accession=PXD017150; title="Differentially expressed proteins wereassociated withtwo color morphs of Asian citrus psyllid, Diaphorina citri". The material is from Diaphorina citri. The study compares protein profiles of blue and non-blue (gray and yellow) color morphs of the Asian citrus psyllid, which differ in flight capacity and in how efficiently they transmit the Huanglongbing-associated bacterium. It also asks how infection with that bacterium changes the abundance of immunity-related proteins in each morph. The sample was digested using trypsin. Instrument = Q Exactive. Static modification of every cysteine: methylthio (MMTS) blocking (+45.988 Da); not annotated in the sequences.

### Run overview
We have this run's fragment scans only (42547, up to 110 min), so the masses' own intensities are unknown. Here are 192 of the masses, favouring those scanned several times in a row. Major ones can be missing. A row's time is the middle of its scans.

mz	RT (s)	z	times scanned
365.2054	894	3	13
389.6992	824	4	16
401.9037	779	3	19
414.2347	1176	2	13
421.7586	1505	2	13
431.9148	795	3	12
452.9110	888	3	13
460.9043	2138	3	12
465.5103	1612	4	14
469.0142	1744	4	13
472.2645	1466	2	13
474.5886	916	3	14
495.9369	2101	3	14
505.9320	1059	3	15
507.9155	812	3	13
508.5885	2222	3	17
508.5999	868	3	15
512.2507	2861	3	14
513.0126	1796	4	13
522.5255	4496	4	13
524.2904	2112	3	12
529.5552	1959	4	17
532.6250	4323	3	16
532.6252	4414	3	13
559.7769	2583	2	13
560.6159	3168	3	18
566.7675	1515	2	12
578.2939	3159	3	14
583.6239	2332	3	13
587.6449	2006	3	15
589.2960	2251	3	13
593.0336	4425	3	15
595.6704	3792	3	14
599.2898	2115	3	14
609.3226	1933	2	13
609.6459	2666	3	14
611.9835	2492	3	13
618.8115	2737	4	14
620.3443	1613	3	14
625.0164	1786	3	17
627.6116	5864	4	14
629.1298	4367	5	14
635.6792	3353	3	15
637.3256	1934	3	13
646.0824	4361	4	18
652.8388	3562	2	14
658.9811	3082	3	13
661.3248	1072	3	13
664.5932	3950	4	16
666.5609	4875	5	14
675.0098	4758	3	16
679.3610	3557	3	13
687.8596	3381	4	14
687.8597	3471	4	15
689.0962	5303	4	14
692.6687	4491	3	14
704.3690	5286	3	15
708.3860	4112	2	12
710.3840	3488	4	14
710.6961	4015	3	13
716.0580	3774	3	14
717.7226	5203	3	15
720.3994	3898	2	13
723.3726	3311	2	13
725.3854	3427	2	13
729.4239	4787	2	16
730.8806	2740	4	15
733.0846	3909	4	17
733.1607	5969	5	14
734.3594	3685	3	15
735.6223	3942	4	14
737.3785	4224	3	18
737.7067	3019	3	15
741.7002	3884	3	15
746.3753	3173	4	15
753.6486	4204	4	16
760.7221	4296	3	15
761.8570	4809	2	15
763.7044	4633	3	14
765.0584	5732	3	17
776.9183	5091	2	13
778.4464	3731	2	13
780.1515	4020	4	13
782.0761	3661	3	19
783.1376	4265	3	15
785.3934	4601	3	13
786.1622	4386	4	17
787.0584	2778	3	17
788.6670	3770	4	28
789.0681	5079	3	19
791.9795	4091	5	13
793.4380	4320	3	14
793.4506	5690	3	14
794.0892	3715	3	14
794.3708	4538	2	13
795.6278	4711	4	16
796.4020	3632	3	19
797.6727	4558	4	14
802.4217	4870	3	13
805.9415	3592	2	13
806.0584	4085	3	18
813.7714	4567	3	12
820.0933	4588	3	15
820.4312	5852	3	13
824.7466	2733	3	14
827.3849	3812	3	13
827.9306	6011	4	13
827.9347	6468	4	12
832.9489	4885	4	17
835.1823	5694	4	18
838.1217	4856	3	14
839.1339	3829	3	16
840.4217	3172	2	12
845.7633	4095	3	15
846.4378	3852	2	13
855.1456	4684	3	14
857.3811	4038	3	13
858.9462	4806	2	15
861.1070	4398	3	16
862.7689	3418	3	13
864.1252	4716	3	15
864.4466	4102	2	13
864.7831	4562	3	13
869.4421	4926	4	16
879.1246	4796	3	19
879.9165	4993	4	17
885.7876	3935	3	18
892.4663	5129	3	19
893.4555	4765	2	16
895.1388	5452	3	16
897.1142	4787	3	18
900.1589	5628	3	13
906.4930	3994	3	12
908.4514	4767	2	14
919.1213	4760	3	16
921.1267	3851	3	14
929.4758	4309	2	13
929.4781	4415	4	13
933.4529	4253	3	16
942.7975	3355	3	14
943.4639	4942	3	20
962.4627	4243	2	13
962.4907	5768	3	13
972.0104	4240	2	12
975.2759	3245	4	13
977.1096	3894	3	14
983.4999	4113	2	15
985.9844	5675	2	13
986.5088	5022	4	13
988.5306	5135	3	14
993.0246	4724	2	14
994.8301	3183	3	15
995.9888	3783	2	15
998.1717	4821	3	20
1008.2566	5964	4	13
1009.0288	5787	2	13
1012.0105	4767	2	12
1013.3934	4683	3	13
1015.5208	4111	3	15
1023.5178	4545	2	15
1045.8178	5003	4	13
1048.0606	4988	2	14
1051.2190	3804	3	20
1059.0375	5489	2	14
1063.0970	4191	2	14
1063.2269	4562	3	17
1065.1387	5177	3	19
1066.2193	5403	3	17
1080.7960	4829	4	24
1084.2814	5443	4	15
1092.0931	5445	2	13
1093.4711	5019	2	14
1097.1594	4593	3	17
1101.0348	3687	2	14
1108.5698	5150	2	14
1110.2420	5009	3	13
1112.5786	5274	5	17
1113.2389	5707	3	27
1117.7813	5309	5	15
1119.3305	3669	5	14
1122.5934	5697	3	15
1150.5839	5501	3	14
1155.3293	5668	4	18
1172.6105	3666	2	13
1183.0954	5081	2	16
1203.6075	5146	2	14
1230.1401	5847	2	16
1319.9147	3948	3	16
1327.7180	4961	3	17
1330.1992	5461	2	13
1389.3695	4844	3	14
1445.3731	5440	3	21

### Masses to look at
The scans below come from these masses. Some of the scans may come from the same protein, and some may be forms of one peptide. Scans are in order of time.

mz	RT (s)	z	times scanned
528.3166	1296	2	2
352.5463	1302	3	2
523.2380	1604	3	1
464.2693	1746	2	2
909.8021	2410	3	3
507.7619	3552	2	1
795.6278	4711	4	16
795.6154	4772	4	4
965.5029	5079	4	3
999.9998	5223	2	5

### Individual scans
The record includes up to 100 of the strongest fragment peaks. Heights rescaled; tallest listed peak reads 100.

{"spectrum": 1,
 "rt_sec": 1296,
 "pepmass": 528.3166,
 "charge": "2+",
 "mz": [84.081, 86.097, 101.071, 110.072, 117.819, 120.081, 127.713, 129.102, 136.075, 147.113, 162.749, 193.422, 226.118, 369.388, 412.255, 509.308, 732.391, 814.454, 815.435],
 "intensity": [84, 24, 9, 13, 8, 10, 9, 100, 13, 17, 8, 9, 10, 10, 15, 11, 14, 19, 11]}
Matches: {"KLTFGPPPAK": "probable, 90%"}
Fragment ions:
  84.08 Imm-K-NH3
  86.10 Imm-L/I
  120.08 Imm-F
  129.10 y(1)-H2O
  147.11 y(1)
  412.26 y(4)
  509.31 y(5)
  814.45 y(8)

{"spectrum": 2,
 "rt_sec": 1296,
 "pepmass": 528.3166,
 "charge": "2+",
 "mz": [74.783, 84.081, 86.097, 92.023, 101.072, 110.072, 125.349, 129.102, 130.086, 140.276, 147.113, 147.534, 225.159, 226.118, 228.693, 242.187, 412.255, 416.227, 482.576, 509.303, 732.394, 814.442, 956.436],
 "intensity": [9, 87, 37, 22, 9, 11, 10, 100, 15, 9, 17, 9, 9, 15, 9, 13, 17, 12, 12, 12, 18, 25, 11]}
Same precursor as scan 1 and at about the same time. Shared peaks include that scan's y(1), y(4), y(5) and y(8).
Matches: {"KLTFGPPPAK": "probable, 90%"}
Fragment ions:
  84.08 Imm-K-NH3
  86.10 Imm-L/I
  129.10 y(1)-H2O
  130.09 y(1)-NH3
  147.11 y(1)
  225.16 b(2)-NH3
  242.19 b(2)
  412.26 y(4)
  509.30 y(5)
  814.44 y(8)

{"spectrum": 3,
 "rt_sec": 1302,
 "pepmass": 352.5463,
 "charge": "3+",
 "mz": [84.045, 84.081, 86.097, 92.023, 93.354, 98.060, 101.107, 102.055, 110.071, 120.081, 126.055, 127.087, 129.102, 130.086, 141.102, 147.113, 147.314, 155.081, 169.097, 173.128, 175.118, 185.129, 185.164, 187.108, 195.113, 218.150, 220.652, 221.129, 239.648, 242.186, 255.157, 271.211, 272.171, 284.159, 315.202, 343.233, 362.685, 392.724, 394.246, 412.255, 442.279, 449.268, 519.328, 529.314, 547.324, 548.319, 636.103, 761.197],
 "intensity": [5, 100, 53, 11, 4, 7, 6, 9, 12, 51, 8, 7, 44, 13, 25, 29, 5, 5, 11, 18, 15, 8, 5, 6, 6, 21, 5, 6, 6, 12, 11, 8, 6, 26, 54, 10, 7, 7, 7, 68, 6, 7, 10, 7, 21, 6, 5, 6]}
The same neutral mass as scan 2, in a different charge state and at about the same time. Recurring here: scan 2's b(2), y(1) and y(4).
Matches: {"KLTFGPPPAK": "confident, 99%"}
Fragment ions:
  84.08 Imm-K-NH3
  86.10 Imm-L/I
  101.11 a(1)
  120.08 Imm-F
  127.09 internal GP-CO
  129.10 y(1)-H2O
  130.09 y(1)-NH3
  141.10 internal PA-CO
  147.11 y(1)
  155.08 internal GP
  169.10 internal PA
  195.11 internal PP
  218.15 y(2)
  242.19 b(2)
  255.16 y(5)++
  315.20 y(3)
  343.23 b(3)
  394.25 y(4)-H2O
  412.26 y(4)
  519.33 a(5)
  529.31 b(5)-H2O
  547.32 b(5)

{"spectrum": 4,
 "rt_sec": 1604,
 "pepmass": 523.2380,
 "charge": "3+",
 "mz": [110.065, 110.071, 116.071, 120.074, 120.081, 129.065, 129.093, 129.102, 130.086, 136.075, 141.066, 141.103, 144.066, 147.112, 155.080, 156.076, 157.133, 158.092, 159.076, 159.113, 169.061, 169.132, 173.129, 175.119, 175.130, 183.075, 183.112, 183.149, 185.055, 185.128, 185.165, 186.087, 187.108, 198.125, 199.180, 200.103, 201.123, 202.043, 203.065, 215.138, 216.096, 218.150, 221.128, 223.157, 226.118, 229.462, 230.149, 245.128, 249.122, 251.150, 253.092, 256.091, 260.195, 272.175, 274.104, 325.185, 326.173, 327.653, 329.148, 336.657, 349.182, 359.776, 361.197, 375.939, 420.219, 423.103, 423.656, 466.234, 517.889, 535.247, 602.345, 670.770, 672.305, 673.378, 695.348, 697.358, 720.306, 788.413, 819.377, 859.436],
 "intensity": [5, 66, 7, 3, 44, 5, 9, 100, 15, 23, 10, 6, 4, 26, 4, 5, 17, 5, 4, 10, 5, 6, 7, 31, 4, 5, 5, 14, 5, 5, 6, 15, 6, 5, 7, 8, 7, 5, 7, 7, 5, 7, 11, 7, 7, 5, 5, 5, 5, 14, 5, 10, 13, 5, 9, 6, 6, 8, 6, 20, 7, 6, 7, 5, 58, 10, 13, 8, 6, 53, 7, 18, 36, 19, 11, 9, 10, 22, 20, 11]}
Matches: {"KVDSACVFHN(+0.98)ASSR": "confident, 99%"}
Fragment ions:
  110.07 Imm-H
  120.08 Imm-F
  158.09 y(1)-NH3
  175.12 y(1)
  245.13 y(2)-NH3
  256.09 internal DSA-H2O
  274.10 internal DSA
  325.19 b(3)-H2O
  326.17 b(3)-NH3
  327.65 y(6)-H2O++
  336.66 y(6)++
  349.18 y(3)
  420.22 y(4)
  423.10 internal DSAC
  535.25 y(5)
  670.77 y(12)++
  672.31 y(6)
  720.31 y(13)++
  819.38 y(7)

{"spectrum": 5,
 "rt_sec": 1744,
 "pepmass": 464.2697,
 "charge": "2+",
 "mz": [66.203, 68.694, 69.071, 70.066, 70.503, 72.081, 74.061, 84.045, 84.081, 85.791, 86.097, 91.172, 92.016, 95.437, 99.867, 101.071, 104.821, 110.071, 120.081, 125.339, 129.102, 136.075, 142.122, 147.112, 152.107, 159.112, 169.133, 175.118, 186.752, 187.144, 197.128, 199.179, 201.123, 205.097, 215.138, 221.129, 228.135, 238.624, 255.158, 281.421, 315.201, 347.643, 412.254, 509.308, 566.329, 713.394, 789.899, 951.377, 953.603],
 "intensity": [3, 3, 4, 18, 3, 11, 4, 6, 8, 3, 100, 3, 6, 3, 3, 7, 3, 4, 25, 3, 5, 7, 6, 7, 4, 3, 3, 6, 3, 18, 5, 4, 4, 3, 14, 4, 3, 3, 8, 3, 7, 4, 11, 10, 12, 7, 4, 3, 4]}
Against scan 3, the neutral mass is about 128.09 Da lighter. The peaks in common include that scan's y(1), y(3), y(4) and y(5)++. Moved by the same mass: that scan's b(3) to 215.14 (b(2) here).
Matches: {"LTFGPPPAK": "confident, 99%"}
Fragment ions:
  70.07 Imm-P
  74.06 Imm-T
  84.08 Imm-K-NH3
  86.10 Imm-L/I
  120.08 Imm-F
  129.10 y(1)-H2O
  147.11 y(1)
  187.14 a(2)
  197.13 b(2)-H2O
  201.12 y(2)-NH3
  205.10 internal FG
  215.14 b(2)
  255.16 y(5)++
  315.20 y(3)
  412.25 y(4)
  509.31 y(5)
  566.33 y(6)
  713.39 y(7)

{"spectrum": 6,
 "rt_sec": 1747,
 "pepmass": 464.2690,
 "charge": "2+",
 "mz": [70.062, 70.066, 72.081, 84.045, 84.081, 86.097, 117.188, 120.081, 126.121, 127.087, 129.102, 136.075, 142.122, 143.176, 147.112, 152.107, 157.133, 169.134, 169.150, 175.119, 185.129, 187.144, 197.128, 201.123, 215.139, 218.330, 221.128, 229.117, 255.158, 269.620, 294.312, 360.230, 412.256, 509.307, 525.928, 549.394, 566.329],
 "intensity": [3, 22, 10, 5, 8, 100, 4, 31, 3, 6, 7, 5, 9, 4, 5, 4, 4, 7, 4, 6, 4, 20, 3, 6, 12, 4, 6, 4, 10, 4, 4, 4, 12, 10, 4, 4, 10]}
The same precursor as scan 5 and at about the same time. Recurring here: that scan's b(2), y(1), y(4), y(5), y(5)++ and y(6).
Matches: {"LTFGPPPAK": "confident, 99%"}
Fragment ions:
  70.07 Imm-P
  84.08 Imm-K-NH3
  86.10 Imm-L/I
  120.08 Imm-F
  129.10 y(1)-H2O
  147.11 y(1)
  187.14 a(2)
  197.13 b(2)-H2O
  201.12 y(2)-NH3
  215.14 b(2)
  255.16 y(5)++
  412.26 y(4)
  509.31 y(5)
  566.33 y(6)

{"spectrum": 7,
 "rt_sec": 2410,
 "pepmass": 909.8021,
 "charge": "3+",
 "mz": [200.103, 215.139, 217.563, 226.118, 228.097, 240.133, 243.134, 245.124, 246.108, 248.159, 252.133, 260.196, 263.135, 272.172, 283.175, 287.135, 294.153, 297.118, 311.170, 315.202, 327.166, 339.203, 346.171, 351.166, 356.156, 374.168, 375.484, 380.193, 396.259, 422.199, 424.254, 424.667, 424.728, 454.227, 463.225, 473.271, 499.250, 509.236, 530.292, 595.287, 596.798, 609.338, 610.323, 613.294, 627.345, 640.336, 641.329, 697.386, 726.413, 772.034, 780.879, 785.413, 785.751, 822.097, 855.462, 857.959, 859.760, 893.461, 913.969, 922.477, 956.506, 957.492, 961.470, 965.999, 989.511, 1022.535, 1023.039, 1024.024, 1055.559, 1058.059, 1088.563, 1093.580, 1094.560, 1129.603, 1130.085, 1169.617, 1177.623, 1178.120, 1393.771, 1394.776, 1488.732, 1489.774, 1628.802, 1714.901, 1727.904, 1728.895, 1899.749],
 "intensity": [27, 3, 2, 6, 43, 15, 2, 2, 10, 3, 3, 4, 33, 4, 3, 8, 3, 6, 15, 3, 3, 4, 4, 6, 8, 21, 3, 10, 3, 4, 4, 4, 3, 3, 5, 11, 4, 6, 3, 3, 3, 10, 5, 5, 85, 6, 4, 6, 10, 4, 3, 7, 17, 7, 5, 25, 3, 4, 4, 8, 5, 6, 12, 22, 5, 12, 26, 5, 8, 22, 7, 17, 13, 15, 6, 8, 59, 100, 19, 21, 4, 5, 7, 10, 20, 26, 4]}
Matches: {"SSAQPAAALSEPSHPQLVTEVPGPQTK": "confident, 99%"}
Fragment ions:
  200.10 internal AQ
  226.12 internal QP
  228.10 b(3)-H2O
  240.13 internal PAA
  246.11 b(3)
  248.16 y(2)
  252.13 internal PGP
  287.14 internal SAQ
  311.17 internal PAAA
  327.17 internal PQT
  339.20 internal PQL
  346.17 a(4)
  356.16 b(4)-H2O
  374.17 b(4)
  380.19 internal PGPQ
  424.25 internal PAAAL
  473.27 y(4)
  530.29 y(5)
  595.29 b(7)-H2O
  609.34 y(6)-H2O
  610.32 y(6)-NH3
  613.29 b(7)
  627.35 y(6)
  640.34 y(12)-NH3++
  697.39 y(13)++
  726.41 y(7)
  855.46 y(8)
  857.96 y(16)++
  913.97 y(17)-NH3++
  922.48 y(17)++
  956.51 y(9)
  957.49 y(18)-NH3++
  966.00 y(18)++
  1022.54 y(19)++
  1023.04 y(19)++ isotope
  1055.56 y(10)
  1058.06 y(20)++
  1093.58 y(21)++
  1177.62 y(23)++
  1178.12 y(23)++ isotope
  1393.77 y(13)
  1394.78 y(13) isotope
  1714.90 y(16)

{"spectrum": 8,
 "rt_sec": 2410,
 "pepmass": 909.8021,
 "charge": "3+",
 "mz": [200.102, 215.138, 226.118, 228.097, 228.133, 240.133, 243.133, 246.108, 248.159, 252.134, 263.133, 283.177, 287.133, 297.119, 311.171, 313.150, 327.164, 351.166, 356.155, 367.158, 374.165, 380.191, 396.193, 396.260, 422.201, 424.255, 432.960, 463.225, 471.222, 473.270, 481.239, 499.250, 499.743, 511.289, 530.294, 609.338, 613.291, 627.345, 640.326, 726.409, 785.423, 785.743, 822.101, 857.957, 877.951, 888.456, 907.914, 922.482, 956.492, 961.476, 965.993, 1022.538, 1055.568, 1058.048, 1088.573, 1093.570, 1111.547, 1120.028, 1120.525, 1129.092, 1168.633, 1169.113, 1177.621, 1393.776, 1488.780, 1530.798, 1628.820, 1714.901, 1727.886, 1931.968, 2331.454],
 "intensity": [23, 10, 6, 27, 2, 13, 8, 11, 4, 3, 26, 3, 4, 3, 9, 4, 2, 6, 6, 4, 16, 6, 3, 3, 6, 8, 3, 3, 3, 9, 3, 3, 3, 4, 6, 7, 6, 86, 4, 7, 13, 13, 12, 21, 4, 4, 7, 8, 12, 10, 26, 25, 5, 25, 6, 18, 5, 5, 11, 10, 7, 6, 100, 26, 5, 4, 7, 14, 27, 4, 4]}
Same precursor as scan 7 and at about the same time. Recurring here: scan 7's y(16), y(16)++, y(17)++, y(18)++, y(19)++, y(20)++, y(21)++ and y(23)++.
Matches: {"SSAQPAAALSEPSHPQLVTEVPGPQTK": "confident, 99%"}
Fragment ions:
  200.10 internal AQ
  226.12 internal QP
  228.10 b(3)-H2O
  228.13 y(4)-H2O++
  240.13 internal PAA
  246.11 b(3)
  248.16 y(2)
  252.13 internal PGP
  287.13 internal SAQ
  311.17 internal PAAA
  327.16 internal PQT
  356.16 b(4)-H2O
  374.17 b(4)
  380.19 internal PGPQ
  424.26 internal PAAAL
  471.22 b(5)
  473.27 y(4)
  481.24 internal PGPQT
  511.29 internal PAAALS
  530.29 y(5)
  609.34 y(6)-H2O
  613.29 b(7)
  627.35 y(6)
  726.41 y(7)
  857.96 y(16)++
  922.48 y(17)++
  956.49 y(9)
  965.99 y(18)++
  1022.54 y(19)++
  1055.57 y(10)
  1058.05 y(20)++
  1093.57 y(21)++
  1129.09 y(22)++
  1169.11 y(23)-NH3++
  1177.62 y(23)++
  1393.78 y(13)
  1530.80 y(14)
  1714.90 y(16)

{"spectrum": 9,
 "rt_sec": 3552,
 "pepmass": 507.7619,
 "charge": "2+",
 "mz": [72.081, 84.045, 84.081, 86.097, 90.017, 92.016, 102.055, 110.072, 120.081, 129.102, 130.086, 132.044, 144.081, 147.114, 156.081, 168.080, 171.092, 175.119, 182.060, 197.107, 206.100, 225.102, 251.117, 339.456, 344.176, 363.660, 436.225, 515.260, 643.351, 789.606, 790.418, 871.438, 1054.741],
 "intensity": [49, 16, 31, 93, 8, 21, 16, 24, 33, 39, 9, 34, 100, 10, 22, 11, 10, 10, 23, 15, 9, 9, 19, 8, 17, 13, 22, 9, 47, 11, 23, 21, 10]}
Matches: not identified

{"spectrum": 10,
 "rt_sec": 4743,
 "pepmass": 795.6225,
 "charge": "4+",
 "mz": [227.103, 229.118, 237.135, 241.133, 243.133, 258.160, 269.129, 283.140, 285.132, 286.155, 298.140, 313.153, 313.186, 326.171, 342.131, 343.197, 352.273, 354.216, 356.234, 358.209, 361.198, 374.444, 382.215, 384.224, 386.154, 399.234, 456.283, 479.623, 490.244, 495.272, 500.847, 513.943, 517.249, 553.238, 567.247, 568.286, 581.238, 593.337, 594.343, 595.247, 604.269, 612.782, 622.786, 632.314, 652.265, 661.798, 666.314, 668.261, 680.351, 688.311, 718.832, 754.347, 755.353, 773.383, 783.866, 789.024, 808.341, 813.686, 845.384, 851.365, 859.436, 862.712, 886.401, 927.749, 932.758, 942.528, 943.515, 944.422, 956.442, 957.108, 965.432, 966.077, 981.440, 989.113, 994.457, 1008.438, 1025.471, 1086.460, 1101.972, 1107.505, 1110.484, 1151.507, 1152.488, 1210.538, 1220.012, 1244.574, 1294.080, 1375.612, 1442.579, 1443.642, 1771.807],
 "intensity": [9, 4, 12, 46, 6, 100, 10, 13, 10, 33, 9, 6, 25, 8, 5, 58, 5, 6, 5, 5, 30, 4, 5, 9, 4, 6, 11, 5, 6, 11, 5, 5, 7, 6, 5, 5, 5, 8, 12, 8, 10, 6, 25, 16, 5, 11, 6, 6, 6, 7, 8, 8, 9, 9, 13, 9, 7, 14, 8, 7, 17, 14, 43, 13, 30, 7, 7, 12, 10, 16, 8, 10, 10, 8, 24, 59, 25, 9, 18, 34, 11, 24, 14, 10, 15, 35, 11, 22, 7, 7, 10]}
Matches: {"WVLNGDGHVASEFAEGGPCTFVHEHLPIN as its M+1 isotope": "likely, 80%", "WVLN(+0.98)GDGHVASEFAEGGPCTFVHEHLPIN": "unlikely, 5%"}
Deamidation and a 13C precursor both add about 1 Da.
Fragment ions for the first candidate:
  229.12 y(2)-NH3
  258.16 a(2)
  286.16 b(2)
  326.17 y(3)-NH3
  343.20 y(3)
  384.22 internal VLNG
  399.23 b(3)
  456.28 y(4)
  495.27 b(4)-H2O
  517.25 internal HEHL
  593.34 y(5)
  594.34 y(5) isotope
  755.35 y(13)++
  783.87 y(14)++
  859.44 y(7)
  862.71 b(24)+++
  1101.97 b(21)-H2O++
  1151.51 b(22)-H2O++
  1210.54 y(22)-NH3++

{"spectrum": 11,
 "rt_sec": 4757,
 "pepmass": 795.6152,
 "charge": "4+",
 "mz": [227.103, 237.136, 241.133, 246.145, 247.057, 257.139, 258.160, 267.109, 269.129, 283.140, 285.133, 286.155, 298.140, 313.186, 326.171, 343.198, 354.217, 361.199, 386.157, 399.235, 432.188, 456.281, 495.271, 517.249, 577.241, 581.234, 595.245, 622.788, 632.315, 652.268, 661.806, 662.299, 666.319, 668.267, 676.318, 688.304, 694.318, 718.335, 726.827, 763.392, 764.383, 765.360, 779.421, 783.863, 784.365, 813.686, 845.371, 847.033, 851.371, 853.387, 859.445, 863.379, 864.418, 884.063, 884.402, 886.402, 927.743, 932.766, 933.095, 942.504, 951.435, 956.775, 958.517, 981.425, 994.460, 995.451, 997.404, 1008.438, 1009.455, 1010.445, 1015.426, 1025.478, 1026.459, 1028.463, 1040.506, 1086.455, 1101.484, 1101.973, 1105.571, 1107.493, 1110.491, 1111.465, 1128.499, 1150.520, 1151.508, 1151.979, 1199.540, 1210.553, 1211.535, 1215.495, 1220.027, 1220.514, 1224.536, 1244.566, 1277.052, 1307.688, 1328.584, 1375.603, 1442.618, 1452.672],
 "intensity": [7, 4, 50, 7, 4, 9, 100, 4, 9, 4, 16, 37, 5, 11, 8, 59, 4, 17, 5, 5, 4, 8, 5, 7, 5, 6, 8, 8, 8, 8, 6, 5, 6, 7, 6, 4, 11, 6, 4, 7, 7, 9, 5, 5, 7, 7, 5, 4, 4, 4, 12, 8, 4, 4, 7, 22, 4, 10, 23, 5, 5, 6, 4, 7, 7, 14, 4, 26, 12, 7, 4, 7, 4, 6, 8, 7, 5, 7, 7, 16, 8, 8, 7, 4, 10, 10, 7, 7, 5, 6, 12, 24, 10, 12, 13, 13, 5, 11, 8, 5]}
Matches: {"WVLN(+0.98)GDGHVASEFAEGGPCTFVHEHLPIN": "possible, 60%"}
Fragment ions:
  246.15 y(2)
  258.16 a(2)
  286.16 b(2)
  326.17 y(3)-NH3
  343.20 y(3)
  399.24 b(3)
  432.19 b(8)-NH3++
  456.28 y(4)
  517.25 b(10)-NH3++
  718.34 y(12)-NH3++
  726.83 y(12)++
  783.86 y(14)++
  784.37 y(14)++ isotope
  859.45 y(7)
  863.38 b(8)-NH3
  927.74 y(26)+++
  958.52 y(8)
  1105.57 y(9)
  1111.47 b(21)++
  1150.52 y(21)++
  1151.98 b(22)-H2O++
  1210.55 y(22)-NH3++
  1220.51 b(23)-H2O++
  1452.67 y(12)

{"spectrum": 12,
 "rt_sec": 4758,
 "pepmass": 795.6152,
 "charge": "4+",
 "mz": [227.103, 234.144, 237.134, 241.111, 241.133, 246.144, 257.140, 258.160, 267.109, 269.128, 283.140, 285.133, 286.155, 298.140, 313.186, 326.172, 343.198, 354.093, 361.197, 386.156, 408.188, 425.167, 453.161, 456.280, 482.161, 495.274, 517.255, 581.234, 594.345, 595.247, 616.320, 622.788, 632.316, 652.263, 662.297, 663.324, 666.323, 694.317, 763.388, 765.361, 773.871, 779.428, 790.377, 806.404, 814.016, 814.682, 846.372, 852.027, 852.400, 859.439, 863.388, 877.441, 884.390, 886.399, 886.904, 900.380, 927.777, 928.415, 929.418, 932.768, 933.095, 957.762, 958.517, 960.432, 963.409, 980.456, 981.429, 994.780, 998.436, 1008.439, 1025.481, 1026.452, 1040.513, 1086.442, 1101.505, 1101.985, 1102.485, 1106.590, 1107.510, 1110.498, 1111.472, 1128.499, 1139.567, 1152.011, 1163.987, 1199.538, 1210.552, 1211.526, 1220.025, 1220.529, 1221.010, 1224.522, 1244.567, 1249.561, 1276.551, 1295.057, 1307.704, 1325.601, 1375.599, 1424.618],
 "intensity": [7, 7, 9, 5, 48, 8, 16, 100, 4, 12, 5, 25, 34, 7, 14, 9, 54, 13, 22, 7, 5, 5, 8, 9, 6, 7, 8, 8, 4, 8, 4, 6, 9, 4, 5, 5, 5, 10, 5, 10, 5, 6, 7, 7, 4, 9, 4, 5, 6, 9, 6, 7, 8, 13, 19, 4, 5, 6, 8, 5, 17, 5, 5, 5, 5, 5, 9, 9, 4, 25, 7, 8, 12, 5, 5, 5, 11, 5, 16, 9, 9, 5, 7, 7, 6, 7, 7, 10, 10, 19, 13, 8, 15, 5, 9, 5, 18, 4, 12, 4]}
Matches: {"WVLN(+0.98)GDGHVASEFAEGGPCTFVHEHLPIN": "possible, 60%"}
Fragment ions:
  246.14 y(2)
  258.16 a(2)
  286.16 b(2)
  326.17 y(3)-NH3
  343.20 y(3)
  456.28 y(4)
  517.26 internal HEHL
  859.44 y(7)
  958.52 y(8)
  1111.47 b(21)++
  1152.01 b(22)-H2O++
  1210.55 y(22)-NH3++
  1220.53 b(23)-H2O++
  1221.01 b(23)-NH3++
  1249.56 b(12)-NH3

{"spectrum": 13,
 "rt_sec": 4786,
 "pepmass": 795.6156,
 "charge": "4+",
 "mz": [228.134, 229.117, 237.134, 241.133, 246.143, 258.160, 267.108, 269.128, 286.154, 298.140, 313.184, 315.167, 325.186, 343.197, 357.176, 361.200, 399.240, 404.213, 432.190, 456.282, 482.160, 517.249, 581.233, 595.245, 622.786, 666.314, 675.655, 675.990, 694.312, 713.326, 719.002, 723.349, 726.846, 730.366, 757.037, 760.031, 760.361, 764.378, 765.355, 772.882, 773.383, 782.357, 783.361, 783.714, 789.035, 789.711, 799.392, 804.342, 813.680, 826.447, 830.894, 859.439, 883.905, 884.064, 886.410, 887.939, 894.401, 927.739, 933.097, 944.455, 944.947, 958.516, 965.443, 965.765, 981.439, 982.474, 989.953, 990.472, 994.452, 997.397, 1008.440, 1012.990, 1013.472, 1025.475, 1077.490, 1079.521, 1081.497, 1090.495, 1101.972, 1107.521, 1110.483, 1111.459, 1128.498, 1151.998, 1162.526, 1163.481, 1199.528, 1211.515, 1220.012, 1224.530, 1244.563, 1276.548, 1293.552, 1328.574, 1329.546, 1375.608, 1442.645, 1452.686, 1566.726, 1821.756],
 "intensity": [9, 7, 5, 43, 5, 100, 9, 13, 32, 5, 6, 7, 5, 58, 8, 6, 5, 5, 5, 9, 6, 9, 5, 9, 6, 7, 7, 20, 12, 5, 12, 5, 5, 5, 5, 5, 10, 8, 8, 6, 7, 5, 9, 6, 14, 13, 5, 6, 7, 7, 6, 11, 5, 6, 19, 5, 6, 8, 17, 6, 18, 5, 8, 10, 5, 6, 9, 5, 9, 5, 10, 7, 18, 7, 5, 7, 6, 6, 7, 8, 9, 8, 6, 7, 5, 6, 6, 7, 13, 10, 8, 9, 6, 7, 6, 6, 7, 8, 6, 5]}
Matches: {"WVLN(+0.98)GDGHVASEFAEGGPCTFVHEHLPIN": "likely, 75%"}
Fragment ions:
  228.13 y(2)-H2O
  229.12 y(2)-NH3
  246.14 y(2)
  258.16 a(2)
  286.15 b(2)
  325.19 y(3)-H2O
  343.20 y(3)
  399.24 b(3)
  432.19 b(8)-NH3++
  456.28 y(4)
  517.25 b(10)-NH3++
  726.85 y(12)++
  859.44 y(7)
  883.91 y(16)++
  927.74 y(26)+++
  958.52 y(8)
  965.44 y(27)+++
  1111.46 b(21)++
  1152.00 b(22)-H2O++
  1452.69 y(12)
  1566.73 y(14)

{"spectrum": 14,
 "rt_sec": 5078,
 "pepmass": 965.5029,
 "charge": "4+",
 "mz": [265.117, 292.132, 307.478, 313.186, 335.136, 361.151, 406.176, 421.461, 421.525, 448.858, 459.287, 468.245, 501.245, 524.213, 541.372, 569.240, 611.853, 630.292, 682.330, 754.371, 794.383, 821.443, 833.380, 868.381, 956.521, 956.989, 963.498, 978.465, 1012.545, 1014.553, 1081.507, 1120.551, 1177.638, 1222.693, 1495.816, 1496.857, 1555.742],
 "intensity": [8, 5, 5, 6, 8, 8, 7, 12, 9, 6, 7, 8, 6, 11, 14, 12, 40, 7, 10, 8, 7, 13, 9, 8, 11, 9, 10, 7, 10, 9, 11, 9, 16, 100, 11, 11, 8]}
Matches: {"SFGNYLVDVDGNHILDVYTQISSVPLGYNHPALLK": "possible, 60%"}
Fragment ions:
  265.12 internal YT
  292.13 b(3)
  335.14 internal GNY
  406.18 b(4)
  541.37 y(5)
  569.24 b(5)
  611.85 y(11)++
  682.33 b(6)
  978.47 b(9)-NH3
  1012.55 y(9)
  1222.69 y(11)
  1495.82 y(14)

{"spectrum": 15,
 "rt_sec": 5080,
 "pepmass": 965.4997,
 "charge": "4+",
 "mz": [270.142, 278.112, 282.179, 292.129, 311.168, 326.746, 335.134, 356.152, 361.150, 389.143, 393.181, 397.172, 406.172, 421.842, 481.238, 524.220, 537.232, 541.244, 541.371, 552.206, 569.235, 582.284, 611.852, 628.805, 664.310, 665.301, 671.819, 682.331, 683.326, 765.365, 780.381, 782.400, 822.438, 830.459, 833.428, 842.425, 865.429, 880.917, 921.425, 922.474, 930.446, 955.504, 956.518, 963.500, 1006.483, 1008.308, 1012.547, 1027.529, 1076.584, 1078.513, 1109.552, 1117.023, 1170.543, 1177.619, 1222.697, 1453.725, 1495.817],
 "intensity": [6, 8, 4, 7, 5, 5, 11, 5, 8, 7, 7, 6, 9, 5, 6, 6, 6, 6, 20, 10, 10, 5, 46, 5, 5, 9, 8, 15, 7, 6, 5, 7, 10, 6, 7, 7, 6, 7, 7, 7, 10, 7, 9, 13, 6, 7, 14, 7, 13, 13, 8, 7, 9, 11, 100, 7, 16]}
Matches: {"SFGNYLVDVDGNHILDVYTQISSVPLGYNHPALLK": "probable, 90%"}
Fragment ions:
  278.11 internal NY
  282.18 internal PAL
  292.13 b(3)
  335.13 internal GNY
  389.14 b(4)-NH3
  406.17 b(4)
  541.24 a(5)
  541.37 y(5)
  552.21 b(5)-NH3
  569.24 b(5)
  611.85 y(11)++
  664.31 b(6)-H2O
  682.33 internal PLGYNH
  955.50 y(26)+++
  1117.02 b(20)-H2O++
  1222.70 y(11)
  1495.82 y(14)

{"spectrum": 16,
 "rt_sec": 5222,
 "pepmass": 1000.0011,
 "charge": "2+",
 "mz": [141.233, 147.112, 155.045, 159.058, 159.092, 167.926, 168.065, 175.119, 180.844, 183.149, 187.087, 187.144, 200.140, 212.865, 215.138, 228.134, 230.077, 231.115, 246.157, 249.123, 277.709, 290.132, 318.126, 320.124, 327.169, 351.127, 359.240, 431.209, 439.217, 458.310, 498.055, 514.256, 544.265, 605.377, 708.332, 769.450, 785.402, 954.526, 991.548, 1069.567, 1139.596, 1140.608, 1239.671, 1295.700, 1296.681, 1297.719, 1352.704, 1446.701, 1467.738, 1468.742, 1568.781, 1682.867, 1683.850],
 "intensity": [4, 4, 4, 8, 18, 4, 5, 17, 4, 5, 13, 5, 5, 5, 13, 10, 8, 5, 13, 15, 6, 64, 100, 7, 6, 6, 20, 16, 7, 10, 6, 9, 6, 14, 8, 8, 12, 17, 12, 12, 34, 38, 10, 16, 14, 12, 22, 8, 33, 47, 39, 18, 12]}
Matches: no peptide assigned

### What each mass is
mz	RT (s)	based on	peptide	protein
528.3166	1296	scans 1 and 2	KLTFGPPPAK	Delta-1-pyrroline-5-carboxylate synthase (A0A3Q0J2Y8)
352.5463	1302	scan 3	KLTFGPPPAK	Delta-1-pyrroline-5-carboxylate synthase (A0A3Q0J2Y8)
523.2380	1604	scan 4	KVDSACVFHN(+0.98)ASSR	Delta-1-pyrroline-5-carboxylate synthase (A0A3Q0J2Y8)
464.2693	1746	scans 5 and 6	LTFGPPPAK	Delta-1-pyrroline-5-carboxylate synthase (A0A3Q0J2Y8)
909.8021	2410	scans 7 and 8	SSAQPAAALSEPSHPQLVTEVPGPQTK	Probable 4-aminobutyrate aminotransferase, mitochondrial (A0A1S3CY39)
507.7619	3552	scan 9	no label	-
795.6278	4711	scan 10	WVLNGDGHVASEFAEGGPCTFVHEHLPIN as its M+1 isotope (uncertain)	Delta-1-pyrroline-5-carboxylate synthase (A0A3Q0J2Y8)
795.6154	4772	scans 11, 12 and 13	WVLN(+0.98)GDGHVASEFAEGGPCTFVHEHLPIN (uncertain)	Delta-1-pyrroline-5-carboxylate synthase (A0A3Q0J2Y8), if the peptide is right
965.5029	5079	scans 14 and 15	SFGNYLVDVDGNHILDVYTQISSVPLGYNHPALLK	Probable 4-aminobutyrate aminotransferase, mitochondrial (A0A1S3CY39)
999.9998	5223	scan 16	no label	-

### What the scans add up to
- Scans 1, 2, 3, 4, 5, 6 and 10: 4 peptides of Delta-1-pyrroline-5-carboxylate synthase (LOC103511889, A0A3Q0J2Y8). These scans cover residues 601-610, 661-674 and 710-738 of its 738 residues. Scans 11, 12 and 13 may belong here too.
- Scans 7, 8 and 15: 2 peptides of Probable 4-aminobutyrate aminotransferase, mitochondrial (LOC103507520, A0A1S3CY39). These scans cover residues 29-55 and 79-113 of its 183 residues. Scan 14 may belong here too.